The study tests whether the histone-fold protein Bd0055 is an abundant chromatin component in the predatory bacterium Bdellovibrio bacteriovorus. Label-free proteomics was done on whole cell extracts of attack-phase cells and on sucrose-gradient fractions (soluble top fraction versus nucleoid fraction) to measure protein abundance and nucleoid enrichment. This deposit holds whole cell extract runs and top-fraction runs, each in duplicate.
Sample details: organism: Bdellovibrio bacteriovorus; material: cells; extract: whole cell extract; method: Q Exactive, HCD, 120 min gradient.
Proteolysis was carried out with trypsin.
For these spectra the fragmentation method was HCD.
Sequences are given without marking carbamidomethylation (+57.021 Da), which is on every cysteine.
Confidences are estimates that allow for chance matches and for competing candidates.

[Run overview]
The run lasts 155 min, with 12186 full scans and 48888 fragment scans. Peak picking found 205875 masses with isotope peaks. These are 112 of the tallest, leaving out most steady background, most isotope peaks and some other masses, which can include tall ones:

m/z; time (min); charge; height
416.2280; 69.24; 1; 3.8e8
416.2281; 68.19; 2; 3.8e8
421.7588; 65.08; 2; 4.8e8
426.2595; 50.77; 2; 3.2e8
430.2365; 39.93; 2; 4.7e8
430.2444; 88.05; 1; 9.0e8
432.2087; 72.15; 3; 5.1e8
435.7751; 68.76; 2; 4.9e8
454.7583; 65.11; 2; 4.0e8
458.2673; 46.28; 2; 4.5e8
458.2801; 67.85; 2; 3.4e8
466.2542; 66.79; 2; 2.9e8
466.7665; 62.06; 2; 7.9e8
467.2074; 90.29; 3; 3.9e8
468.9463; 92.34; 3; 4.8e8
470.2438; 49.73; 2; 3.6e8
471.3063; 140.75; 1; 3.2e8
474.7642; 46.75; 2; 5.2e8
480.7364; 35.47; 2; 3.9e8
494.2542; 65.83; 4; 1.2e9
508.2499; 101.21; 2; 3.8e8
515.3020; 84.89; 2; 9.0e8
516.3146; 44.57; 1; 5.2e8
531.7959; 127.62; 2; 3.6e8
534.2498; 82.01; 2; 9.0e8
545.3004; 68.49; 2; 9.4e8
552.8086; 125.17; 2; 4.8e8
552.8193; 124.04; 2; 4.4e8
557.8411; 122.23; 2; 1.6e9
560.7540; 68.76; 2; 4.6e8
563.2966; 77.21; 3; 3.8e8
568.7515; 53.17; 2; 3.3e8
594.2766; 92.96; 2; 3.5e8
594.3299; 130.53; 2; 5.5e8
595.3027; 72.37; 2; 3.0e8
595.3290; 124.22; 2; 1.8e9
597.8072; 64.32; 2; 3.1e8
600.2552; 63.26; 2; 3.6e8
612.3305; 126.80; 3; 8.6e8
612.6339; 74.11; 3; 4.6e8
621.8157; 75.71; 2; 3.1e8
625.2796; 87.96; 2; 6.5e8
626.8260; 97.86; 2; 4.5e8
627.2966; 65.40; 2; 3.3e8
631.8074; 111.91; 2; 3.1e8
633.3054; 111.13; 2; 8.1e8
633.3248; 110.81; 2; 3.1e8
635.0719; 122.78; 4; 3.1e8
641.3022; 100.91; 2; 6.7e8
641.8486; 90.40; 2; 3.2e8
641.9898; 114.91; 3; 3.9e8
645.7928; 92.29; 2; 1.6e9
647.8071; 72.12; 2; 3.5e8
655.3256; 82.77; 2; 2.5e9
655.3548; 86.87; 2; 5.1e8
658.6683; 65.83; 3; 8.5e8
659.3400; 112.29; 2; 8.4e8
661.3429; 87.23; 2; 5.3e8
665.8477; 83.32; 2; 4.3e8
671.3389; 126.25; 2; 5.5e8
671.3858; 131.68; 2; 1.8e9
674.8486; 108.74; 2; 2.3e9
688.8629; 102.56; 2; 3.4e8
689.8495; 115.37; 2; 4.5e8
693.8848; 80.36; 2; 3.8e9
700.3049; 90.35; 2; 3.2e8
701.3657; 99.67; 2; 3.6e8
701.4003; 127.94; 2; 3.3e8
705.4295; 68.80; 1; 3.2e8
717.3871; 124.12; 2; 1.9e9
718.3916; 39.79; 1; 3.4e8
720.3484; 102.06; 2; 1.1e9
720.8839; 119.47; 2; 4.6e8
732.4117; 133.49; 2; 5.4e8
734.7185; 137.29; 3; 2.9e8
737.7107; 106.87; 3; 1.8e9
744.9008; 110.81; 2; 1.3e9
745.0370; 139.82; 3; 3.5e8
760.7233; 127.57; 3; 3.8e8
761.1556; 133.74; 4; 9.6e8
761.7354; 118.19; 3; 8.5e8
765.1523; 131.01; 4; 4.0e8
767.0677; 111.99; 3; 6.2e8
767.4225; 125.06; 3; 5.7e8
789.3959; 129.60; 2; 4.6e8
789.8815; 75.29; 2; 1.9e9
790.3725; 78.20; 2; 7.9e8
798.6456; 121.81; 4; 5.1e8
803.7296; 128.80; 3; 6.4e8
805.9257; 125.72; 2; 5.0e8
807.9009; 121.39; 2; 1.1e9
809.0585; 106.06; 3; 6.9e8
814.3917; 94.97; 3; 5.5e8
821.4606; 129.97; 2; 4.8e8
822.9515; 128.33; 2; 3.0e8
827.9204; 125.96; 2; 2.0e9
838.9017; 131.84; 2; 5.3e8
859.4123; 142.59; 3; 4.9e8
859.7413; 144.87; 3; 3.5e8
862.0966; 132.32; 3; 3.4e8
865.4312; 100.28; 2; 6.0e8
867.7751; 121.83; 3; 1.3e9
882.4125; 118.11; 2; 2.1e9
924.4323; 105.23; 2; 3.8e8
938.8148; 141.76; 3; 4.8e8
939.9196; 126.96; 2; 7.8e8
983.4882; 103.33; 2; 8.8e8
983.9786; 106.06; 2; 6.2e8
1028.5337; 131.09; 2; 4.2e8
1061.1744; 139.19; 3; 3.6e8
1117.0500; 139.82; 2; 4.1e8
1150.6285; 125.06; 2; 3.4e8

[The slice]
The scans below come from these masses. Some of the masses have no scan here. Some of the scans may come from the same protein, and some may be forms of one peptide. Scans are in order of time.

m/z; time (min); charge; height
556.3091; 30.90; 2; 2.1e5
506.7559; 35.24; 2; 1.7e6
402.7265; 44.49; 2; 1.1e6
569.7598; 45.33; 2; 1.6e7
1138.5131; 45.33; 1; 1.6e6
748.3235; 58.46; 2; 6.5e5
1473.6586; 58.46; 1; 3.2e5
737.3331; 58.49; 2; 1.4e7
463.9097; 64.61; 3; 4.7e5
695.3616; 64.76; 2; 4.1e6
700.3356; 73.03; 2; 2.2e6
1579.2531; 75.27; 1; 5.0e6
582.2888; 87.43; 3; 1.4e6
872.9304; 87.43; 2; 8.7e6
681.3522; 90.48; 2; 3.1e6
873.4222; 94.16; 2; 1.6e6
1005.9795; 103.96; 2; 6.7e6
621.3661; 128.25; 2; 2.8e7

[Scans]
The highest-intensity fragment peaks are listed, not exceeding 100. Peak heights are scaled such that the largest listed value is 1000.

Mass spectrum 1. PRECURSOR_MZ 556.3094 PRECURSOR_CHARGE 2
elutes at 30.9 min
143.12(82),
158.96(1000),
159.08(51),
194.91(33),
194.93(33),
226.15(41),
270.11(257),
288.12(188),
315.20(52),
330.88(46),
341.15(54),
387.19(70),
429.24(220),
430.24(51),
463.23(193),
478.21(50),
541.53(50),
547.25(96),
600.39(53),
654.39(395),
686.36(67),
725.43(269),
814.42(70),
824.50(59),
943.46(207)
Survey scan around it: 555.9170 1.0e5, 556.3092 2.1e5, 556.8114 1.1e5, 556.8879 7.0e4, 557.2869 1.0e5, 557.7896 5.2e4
What each peak is:
429.24 y4
654.39 y6 +PK
725.43 y7 +A
824.50 y8 +V
159.08 b2 +AS
288.12 b3 +E
387.19 b4 +V
270.11 b3-H2O
226.15 int. PK
Sequence: ASEVAPKPNAK
Certainty: confident
Also possible: none
From: Hypothetical abductin-like protein (Bd0834, Q6MPL5)

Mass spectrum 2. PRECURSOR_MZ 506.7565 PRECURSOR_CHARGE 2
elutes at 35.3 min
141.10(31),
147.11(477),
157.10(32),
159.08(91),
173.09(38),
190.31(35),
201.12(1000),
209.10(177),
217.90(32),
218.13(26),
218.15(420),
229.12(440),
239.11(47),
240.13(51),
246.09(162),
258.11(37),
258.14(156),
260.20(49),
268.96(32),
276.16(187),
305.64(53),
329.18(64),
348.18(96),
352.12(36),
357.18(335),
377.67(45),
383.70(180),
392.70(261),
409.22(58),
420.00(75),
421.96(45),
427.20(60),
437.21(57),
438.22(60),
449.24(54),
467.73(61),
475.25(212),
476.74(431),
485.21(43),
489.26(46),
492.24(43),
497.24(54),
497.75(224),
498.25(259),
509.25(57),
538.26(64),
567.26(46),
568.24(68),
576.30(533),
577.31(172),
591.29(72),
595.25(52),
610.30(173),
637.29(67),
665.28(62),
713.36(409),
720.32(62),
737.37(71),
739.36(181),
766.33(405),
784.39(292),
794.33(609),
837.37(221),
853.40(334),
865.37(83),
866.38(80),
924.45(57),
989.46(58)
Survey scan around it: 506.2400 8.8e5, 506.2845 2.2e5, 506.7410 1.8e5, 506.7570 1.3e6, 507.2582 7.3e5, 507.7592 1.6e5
What each peak is:
147.11 y1 +K
276.16 y2 +E
475.25 y4 +AQ
576.30 y5 +T
713.36 y6 +H
357.18 y6(2+)
784.39 y7 +A
392.70 y7(2+)
449.24 y8(2+) +L
229.12 b2 +DL
437.21 b4 +AH
538.26 b5 +T
737.37 b7 +AQ
258.14 y2-H2O
348.18 y6-H2O(2+)
383.70 y7-H2O(2+)
591.29 b6-H2O
720.32 b7-NH3
201.12 a2
409.22 a4
497.75 p-H2O(2+)
498.25 p-NH3(2+)
173.09 int. TA
209.10 int. AH
239.11 int. HT
258.11 int. QE
Sequence: DLAHTAQEK
Certainty: confident
Also possible: none
From: Chemotaxis protein (mcp, Q6MIG6)

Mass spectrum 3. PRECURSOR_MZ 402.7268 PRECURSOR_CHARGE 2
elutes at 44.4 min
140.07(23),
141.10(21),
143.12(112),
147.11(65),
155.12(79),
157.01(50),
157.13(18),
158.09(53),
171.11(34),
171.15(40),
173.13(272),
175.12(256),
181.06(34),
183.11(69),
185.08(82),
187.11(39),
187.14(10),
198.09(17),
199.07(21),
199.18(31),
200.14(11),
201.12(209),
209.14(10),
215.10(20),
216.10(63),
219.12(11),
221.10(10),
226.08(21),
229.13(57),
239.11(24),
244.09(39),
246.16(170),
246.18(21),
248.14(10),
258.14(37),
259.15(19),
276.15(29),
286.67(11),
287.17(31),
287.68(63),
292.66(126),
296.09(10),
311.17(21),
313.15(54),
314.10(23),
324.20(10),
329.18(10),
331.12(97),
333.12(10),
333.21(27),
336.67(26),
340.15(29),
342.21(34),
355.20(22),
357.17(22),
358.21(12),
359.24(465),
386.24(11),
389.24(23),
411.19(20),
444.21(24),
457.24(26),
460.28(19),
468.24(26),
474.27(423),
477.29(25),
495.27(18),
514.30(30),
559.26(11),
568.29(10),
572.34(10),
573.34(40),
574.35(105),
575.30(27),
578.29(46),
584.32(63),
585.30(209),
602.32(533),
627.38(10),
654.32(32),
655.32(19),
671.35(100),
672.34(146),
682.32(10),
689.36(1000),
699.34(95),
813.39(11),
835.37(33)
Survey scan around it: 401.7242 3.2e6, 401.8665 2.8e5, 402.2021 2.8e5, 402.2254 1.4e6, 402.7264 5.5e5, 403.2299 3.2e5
What each peak is:
147.11 y1 +K
276.15 y2 +E
389.24 y3 +L
460.28 y4 +A
201.12 b2 +SL
258.14 b3 +G
183.11 b2-H2O
173.13 a2
Sequence: SLGSALEK
Certainty: leaning
Also possible: LSSQLEK (doubtful)
More than one peptide fits the precursor and some of the fragments.
From: BON domain-containing protein (AZI87_10810, A0A161QFZ3), if the peptide is right

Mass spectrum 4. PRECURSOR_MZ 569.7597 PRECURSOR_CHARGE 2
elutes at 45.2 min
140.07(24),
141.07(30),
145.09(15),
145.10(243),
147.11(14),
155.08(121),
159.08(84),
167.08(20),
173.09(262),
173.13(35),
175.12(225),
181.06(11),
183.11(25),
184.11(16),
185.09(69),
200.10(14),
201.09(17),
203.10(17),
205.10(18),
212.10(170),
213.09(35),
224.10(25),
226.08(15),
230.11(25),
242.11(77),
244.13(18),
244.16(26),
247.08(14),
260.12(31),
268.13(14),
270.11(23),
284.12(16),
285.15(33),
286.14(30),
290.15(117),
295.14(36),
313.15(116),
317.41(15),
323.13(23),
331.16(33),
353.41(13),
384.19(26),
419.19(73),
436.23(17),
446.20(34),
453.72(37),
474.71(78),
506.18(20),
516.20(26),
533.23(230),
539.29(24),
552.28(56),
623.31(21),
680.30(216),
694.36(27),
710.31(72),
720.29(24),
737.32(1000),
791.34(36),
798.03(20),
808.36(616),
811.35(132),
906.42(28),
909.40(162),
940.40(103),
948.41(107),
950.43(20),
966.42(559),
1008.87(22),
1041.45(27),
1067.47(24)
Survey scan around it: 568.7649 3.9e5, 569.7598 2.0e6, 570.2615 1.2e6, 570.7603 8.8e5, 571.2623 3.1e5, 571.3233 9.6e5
What each peak is:
175.12 y1 +R
290.15 y2 +D
419.19 y3 +E
533.23 y4 +N
680.30 y5 +F
737.32 y6 +G
808.36 y7 +A
909.40 y8 +T
966.42 y9 +G
1067.47 y10 +T
173.09 b2 +AT
230.11 b3 +G
331.16 b4 +T
516.20 y4-NH3
720.29 y6-NH3
446.20 y8-H2O(2+)
948.41 y9-H2O
474.71 y9-H2O(2+)
155.08 b2-H2O
212.10 b3-H2O
313.15 b4-H2O
384.19 b5-H2O
145.10 a2
141.07 int. TG-H2O
159.08 int. TG
205.10 int. GF
242.11 int. TGT-H2O
260.12 int. TGT
506.18 int. FNED
Sequence: ATGTAGFNEDR
Certainty: confident
Also possible: none
From: Hypothetical abductin-like protein (Bd0834, Q6MPL5)

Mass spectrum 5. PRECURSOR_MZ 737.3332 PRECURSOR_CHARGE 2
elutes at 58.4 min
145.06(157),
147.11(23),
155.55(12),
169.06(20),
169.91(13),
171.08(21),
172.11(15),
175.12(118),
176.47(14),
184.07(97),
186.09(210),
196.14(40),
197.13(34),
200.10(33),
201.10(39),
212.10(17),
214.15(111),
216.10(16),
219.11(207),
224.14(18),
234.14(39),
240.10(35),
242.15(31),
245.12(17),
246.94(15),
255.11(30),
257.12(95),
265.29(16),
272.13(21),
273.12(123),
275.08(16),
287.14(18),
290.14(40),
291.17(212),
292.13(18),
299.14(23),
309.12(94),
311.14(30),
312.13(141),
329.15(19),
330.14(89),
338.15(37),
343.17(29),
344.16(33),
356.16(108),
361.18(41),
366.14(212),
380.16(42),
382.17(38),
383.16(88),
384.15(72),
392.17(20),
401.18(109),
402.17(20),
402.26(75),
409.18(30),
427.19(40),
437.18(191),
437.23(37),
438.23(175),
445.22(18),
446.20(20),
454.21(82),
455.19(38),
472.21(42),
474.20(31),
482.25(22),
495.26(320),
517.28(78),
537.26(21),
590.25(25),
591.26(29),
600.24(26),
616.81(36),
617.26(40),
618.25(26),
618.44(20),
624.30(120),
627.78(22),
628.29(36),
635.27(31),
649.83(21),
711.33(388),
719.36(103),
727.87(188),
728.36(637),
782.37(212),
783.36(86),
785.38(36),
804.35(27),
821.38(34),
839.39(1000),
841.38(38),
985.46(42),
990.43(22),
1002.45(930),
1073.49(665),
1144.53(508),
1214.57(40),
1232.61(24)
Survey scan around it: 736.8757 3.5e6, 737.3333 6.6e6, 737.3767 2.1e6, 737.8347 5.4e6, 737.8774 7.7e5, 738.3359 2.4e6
What each peak is:
147.11 y1 +K
234.14 y2 +S
291.17 y3 +G
438.23 y4 +F
495.26 y5 +G
624.30 y6 +E
711.33 y7 +S
782.37 y8 +A
839.39 y9 +G
1002.45 y10 +Y
1073.49 y11 +A
1144.53 y12 +A
145.06 b2 +GS
330.14 b4 +GQ
401.18 b5 +A
472.21 b6 +A
635.27 b7 +Y
821.38 y9-H2O
184.07 b3-H2O
312.13 b4-H2O
383.16 b5-H2O
384.15 b5-NH3
454.21 b6-H2O
455.19 b6-NH3
617.26 b7-H2O
618.25 b7-NH3
186.09 int. GQ
200.10 int. QA
216.10 int. GAS
255.11 int. SGQ-H2O
257.12 int. GQA
273.12 int. SGQ
292.13 int. AYG
344.16 int. SGQA
Sequence: GSGQAAYGASEGFGSK
Certainty: confident
Also possible: none
From: Hypothetical abductin-like protein (Bd0834, Q6MPL5)

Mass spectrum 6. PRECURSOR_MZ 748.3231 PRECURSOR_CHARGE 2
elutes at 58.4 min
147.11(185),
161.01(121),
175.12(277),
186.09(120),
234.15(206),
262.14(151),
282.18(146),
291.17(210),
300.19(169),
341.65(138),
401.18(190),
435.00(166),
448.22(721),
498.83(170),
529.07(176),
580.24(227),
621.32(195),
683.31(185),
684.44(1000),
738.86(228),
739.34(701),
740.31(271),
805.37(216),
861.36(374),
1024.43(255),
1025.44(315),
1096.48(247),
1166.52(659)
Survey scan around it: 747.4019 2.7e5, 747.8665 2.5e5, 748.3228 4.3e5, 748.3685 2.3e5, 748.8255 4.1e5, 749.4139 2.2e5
What each peak is:
147.11 y1 +K
234.15 y2 +S
291.17 y3 +G
861.36 y9
1024.43 y10 +Y
1166.52 y12 +AA
401.18 b5
1025.44 y10 iso1
Sequence: GSGQAAYGASEGFGSK with a sodium ion in place of a proton (+21.982 Da) (unlocalised)
Certainty: tentative
Also possible: none
From: Hypothetical abductin-like protein (Bd0834, Q6MPL5), if the peptide is right

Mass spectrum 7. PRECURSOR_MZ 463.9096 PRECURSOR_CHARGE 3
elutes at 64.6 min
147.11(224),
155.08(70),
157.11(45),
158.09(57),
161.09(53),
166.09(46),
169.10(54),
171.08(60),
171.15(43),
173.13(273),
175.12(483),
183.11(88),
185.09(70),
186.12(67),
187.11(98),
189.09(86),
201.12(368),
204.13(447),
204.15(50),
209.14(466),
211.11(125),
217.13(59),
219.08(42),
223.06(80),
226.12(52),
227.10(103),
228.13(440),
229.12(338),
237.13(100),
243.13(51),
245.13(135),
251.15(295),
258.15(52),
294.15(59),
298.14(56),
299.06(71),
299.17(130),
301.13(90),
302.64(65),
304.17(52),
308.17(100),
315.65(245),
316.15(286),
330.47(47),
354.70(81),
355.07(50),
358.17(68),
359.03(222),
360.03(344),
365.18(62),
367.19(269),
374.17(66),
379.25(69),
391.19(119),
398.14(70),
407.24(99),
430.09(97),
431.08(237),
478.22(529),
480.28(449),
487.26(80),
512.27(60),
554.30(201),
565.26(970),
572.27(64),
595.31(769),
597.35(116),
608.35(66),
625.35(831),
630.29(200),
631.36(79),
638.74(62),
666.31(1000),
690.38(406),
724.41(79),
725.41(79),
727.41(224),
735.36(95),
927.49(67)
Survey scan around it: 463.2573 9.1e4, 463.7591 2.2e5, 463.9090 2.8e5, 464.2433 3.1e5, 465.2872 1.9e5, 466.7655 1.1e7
What each peak is:
175.12 y1 +R
391.19 y3 +TD
478.22 y4 +S
565.26 y5 +S
666.31 y6 +T
251.15 b2 +LH
308.17 b3 +G
407.24 b4 +V
554.30 b5 +F
625.35 b6 +A
724.41 b7 +V
157.11 y1-H2O
158.09 y1-NH3
374.17 y3-NH3
379.25 a4
597.35 a6
304.17 int. GVF
Sequence: LHGVFAVTSSTDR
Certainty: confident
Also possible: none
From: Chemotaxis protein (mcp, Q6MIG6)

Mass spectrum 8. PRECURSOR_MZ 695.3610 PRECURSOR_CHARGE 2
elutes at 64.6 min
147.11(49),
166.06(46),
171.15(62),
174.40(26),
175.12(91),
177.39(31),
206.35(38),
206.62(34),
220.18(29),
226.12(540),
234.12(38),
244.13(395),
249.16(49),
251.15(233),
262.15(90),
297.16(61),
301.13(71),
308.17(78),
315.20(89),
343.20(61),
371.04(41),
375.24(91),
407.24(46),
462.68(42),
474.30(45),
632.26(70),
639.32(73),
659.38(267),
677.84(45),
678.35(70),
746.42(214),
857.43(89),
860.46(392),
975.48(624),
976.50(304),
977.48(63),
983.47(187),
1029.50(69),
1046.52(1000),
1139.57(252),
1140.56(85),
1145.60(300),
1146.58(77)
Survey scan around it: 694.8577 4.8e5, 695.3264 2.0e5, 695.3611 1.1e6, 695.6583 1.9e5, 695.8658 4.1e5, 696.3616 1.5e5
What each peak is:
175.12 y1 +R
262.15 y2 +S
375.24 y3 +L
474.30 y4 +V
659.38 y6 +GQ
746.42 y7 +S
860.46 y8 +N
975.48 y9 +D
1046.52 y10 +A
1145.60 y11 +V
244.13 b3 +GSV
343.20 b4 +V
1029.50 y10-NH3
226.12 b3-H2O
315.20 a4
Sequence: GSVVADNSGQVLSR with an M+1 precursor
Certainty: fairly confident
Also possible: none
From: Chemotaxis protein (mcp, Q6MIA9)

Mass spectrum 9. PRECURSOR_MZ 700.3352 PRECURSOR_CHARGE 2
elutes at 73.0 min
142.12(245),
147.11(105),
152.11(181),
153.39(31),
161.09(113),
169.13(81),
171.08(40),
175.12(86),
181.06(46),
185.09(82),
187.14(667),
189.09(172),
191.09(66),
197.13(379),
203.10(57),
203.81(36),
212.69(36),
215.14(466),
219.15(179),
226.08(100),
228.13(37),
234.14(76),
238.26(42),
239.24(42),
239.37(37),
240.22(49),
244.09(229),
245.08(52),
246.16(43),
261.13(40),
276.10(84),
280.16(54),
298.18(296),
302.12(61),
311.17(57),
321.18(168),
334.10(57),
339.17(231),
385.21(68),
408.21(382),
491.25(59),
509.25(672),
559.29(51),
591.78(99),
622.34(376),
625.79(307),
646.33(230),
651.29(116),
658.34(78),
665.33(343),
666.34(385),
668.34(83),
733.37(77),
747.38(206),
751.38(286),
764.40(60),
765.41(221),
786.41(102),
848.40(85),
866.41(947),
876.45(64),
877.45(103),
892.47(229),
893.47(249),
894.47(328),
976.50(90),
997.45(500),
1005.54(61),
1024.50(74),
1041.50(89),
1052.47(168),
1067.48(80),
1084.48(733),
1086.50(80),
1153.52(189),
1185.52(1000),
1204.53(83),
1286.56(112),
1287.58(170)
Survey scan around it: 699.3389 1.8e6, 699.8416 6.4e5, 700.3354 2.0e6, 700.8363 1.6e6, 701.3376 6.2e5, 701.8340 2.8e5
What each peak is:
147.11 y1 +K
234.14 y2 +S
321.18 y3 +S
408.21 y4 +S
509.25 y5 +T
622.34 y6 +I
751.38 y7 +E
866.41 y8 +D
997.45 y9 +M
1084.48 y10 +S
1185.52 y11 +T
1286.56 y12 +T
215.14 b2 +LT
491.25 y5-H2O
733.37 y7-H2O
848.40 y8-H2O
197.13 b2-H2O
298.18 b3-H2O
385.21 b4-H2O
187.14 a2
161.09 int. TS-CO
171.08 int. TS-H2O
185.09 int. TT-H2O
189.09 int. TS
203.10 int. TT
245.08 int. DE
334.10 int. SMD
1287.58 y12 iso1
Sequence: LTTSMDEITSSSK
Certainty: confident
Also possible: none
From: Chemotaxis protein (mcp, Q6MIG6)

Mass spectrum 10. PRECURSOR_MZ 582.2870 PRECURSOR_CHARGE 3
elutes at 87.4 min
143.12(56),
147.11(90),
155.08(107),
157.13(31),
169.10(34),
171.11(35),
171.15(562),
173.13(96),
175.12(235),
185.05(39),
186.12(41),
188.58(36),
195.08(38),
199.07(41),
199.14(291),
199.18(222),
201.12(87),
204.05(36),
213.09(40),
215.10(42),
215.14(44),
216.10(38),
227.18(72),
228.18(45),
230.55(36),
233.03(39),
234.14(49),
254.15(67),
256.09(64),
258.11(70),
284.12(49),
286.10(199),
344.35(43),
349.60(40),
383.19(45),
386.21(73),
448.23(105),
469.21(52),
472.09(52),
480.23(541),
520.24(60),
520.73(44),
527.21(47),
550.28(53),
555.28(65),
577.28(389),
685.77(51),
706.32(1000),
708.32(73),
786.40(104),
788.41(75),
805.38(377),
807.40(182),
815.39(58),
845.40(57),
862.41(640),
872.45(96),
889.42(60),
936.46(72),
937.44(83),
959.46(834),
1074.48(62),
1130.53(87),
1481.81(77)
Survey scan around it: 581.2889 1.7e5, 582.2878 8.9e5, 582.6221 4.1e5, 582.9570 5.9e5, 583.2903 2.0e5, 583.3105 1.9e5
What each peak is:
175.12 y1 +R
448.23 y3 +CI
577.28 y4 +E
706.32 y5 +E
805.38 y6 +V
862.41 y7 +G
959.46 y8 +P
480.23 y8(2+)
1130.53 y10 +GN
199.14 b2 +VV
786.40 b8
383.19 b4-H2O
171.15 a2
143.12 int. LG-CO
155.08 int. PG
171.11 int. LG
215.10 int. VD
215.14 int. TL
254.15 int. PGV
Sequence: VVDSTLGNPGVEECIR
Certainty: confident
Also possible: none
From: Hypothetical abductin-like protein (Bd0834, Q6MPL5)

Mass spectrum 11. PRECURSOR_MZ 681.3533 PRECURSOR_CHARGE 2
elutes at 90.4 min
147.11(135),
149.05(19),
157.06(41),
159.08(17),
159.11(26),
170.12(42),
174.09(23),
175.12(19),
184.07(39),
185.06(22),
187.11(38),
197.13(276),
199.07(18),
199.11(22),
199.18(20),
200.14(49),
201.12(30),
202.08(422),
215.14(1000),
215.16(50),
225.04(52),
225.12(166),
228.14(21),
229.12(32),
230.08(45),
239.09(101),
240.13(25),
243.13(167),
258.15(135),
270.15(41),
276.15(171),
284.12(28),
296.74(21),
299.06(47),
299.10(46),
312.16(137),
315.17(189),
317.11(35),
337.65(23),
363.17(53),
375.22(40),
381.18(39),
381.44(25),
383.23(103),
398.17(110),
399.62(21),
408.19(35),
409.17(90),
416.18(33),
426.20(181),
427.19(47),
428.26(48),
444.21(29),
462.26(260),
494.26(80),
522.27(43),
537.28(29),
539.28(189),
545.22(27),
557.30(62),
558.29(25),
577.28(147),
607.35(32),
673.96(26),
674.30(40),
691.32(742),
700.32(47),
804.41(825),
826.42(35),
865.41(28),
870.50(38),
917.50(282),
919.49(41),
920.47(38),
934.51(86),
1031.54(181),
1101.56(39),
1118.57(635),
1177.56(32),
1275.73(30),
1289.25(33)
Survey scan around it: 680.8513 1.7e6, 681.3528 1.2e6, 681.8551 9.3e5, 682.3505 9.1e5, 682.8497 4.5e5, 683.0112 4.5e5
What each peak is:
147.11 y1 +K
276.15 y2 +E
375.22 y3 +V
462.26 y4 +S
577.28 y5 +D
691.32 y6 +N
804.41 y7 +I
917.50 y8 +L
1031.54 y9 +N
1118.57 y10 +S
243.13 b2 +EI
444.21 b4 +SN
258.15 y2-H2O
674.30 y6-NH3
225.12 b2-H2O
312.16 b3-H2O
426.20 b4-H2O
539.28 b5-H2O
215.14 a2
159.11 int. SV-CO
174.09 int. SN-CO
184.07 int. SN-H2O
187.11 int. SV
200.14 int. NL-CO
201.12 int. IS
202.08 int. SN
228.14 int. NL
229.12 int. VE
230.08 int. ND
299.10 int. NDS-H2O
315.17 int. ISN
317.11 int. NDS
416.18 int. NDSV
Sequence: EISNLINDSVEK with an M+1 precursor
Certainty: confident
Also possible: none
From: Chemotaxis protein (mcp, Q6MIG6)

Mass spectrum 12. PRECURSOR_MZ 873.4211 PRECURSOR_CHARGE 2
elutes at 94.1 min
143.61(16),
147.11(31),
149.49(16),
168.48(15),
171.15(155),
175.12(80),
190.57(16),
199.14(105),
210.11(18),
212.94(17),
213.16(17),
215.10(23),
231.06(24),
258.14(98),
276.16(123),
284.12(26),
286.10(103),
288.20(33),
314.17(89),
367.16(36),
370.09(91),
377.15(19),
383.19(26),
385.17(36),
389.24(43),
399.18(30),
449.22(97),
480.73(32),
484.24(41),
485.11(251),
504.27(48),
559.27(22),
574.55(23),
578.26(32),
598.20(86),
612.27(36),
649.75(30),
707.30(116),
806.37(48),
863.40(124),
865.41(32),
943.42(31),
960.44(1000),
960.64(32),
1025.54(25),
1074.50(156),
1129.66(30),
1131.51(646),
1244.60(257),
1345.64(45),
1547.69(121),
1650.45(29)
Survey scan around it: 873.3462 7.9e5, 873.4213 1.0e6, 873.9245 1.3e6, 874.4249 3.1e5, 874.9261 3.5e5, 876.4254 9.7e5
What each peak is: no ion series assigned
Sequence: unknown

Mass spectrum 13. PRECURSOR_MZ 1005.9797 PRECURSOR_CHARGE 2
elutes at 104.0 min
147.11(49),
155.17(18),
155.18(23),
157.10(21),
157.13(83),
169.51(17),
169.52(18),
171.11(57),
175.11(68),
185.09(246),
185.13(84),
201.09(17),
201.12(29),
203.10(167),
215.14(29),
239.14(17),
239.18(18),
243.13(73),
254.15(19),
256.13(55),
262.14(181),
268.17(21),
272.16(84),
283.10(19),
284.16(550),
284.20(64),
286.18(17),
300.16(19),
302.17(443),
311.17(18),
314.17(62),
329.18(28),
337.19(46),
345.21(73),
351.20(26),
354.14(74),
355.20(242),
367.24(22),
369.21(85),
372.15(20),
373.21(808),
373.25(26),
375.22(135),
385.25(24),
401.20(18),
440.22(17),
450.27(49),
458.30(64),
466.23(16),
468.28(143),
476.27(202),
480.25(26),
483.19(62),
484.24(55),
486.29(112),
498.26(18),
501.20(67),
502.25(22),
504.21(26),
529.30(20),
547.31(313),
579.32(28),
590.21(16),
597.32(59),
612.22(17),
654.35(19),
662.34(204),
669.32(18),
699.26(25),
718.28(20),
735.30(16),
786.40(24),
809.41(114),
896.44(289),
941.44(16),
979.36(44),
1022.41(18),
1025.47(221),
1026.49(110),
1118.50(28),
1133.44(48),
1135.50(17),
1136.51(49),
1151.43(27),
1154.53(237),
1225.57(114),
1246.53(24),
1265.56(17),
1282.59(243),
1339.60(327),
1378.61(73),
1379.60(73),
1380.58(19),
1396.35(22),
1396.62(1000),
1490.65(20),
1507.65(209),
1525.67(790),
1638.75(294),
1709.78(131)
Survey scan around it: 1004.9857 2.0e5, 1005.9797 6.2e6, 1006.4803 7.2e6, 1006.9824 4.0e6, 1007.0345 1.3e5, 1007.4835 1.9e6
What each peak is:
147.11 y1 +K
262.14 y2 +D
375.22 y3 +I
476.27 y4 +T
547.31 y5 +A
662.34 y6 +D
809.41 y7 +F
896.44 y8 +S
1025.47 y9 +E
1154.53 y10 +E
1282.59 y12 +GA
1339.60 y13 +G
1396.62 y14 +G
1525.67 y15 +E
1638.75 y16 +I
1709.78 y17 +A
203.10 b2 +TT
302.17 b3 +V
373.21 b4 +A
486.29 b5 +I
786.40 b9
529.30 y5-H2O
1136.51 y10-H2O
1265.56 y12-NH3
1378.61 y14-H2O
1379.60 y14-NH3
1507.65 y15-H2O
185.09 b2-H2O
284.16 b3-H2O
355.20 b4-H2O
468.28 b5-H2O
597.32 b6-H2O
654.35 b7-H2O
175.11 a2
345.21 a4
458.30 a5
157.13 int. AI-CO
171.11 int. VA
185.13 int. AI
201.09 int. AE
201.12 int. TV
215.14 int. TI
243.13 int. IE
254.15 int. TVA-H2O
268.17 int. ATI-H2O
272.16 int. TVA
284.20 int. VAI
286.18 int. ATI
300.16 int. IEG
314.17 int. AIE
385.25 int. TVAI
401.20 int. DATI
Sequence: TTVAIEGGGAEESFDATIDK
Certainty: confident
Also possible: none
From: Hypothetical abductin-like protein (Bd0834, Q6MPL5)

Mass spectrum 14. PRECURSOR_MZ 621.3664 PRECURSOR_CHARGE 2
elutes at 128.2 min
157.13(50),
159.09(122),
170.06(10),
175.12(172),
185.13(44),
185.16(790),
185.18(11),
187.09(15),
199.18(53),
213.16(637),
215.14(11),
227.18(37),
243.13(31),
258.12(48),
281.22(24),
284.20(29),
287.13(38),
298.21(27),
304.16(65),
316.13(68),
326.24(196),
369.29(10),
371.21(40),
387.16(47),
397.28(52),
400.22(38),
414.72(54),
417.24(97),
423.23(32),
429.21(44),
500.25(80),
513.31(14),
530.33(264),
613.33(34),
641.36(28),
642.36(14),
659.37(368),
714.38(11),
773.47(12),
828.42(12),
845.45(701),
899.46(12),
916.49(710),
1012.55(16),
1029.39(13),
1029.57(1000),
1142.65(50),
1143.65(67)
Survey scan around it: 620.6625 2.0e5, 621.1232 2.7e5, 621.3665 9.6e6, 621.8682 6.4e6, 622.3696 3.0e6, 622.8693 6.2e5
What each peak is:
175.12 y1 +R
304.16 y2 +E
417.24 y3 +I
530.33 y4 +I
659.37 y5 +E
845.45 y6 +W
423.23 y6(2+)
916.49 y7 +A
1029.57 y8 +L
1142.65 y9 +I
213.16 b2 +VI
326.24 b3 +L
397.28 b4 +A
287.13 y2-NH3
400.22 y3-NH3
513.31 y4-NH3
641.36 y5-H2O
828.42 y6-NH3
414.72 y6-NH3(2+)
899.46 y7-NH3
1012.55 y8-NH3
185.16 a2
369.29 a4
157.13 int. LA-CO
185.13 int. LA
199.18 int. IL-CO
215.14 int. EI-CO
227.18 int. IL
243.13 int. EI
258.12 int. AW
298.21 int. ILA
316.13 int. WE
371.21 int. LAW
387.16 int. AWE
429.21 int. WEI
500.25 int. LAWE
159.09 imm(W)
1143.65 y9 iso1
Sequence: VILAWEIIER
Certainty: confident
Also possible: none
From: Hypothetical abductin-like protein (Bd0834, Q6MPL5)

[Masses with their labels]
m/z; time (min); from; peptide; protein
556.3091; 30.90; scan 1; ASEVAPKPNAK; Hypothetical abductin-like protein (Q6MPL5)
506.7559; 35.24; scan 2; DLAHTAQEK; mcp
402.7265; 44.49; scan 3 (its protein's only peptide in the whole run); SLGSALEK (uncertain); BON domain-containing protein (A0A161QFZ3), if the peptide is right (rests on one peptide)
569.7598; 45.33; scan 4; ATGTAGFNEDR; Hypothetical abductin-like protein (Q6MPL5)
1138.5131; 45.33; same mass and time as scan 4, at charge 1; ATGTAGFNEDR; Hypothetical abductin-like protein (Q6MPL5)
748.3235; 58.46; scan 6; GSGQAAYGASEGFGSK with a sodium ion in place of a proton (+21.982 Da); the site is not settled (only a guess); Hypothetical abductin-like protein (Q6MPL5), if the peptide is right
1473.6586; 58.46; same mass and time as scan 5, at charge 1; GSGQAAYGASEGFGSK; Hypothetical abductin-like protein (Q6MPL5)
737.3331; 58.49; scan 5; GSGQAAYGASEGFGSK; Hypothetical abductin-like protein (Q6MPL5)
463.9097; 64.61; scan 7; LHGVFAVTSSTDR; mcp
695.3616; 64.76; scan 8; GSVVADNSGQVLSR with an M+1 precursor; mcp
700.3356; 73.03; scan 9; LTTSMDEITSSSK; mcp
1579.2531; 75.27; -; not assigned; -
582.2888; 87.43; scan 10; VVDSTLGNPGVEECIR; Hypothetical abductin-like protein (Q6MPL5)
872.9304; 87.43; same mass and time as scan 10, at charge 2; VVDSTLGNPGVEECIR; Hypothetical abductin-like protein (Q6MPL5)
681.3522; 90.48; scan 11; EISNLINDSVEK with an M+1 precursor; mcp
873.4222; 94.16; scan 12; not assigned; -
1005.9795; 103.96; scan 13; TTVAIEGGGAEESFDATIDK; Hypothetical abductin-like protein (Q6MPL5)
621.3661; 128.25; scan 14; VILAWEIIER; Hypothetical abductin-like protein (Q6MPL5)

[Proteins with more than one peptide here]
- Scans 1, 4, 5, 10, 13 and 14: 6 peptides of Hypothetical abductin-like protein (Bd0834, Q6MPL5). These scans cover residues 455-465, 532-542, 575-610, 645-654 and 662-677 of its 707 residues. Scan 6 may belong here too.
- Scans 2, 7, 9 and 11: 4 peptides of Chemotaxis protein (mcp, Q6MIG6). These scans cover residues 197-209, 312-320, 331-343 and 400-411 of its 512 residues.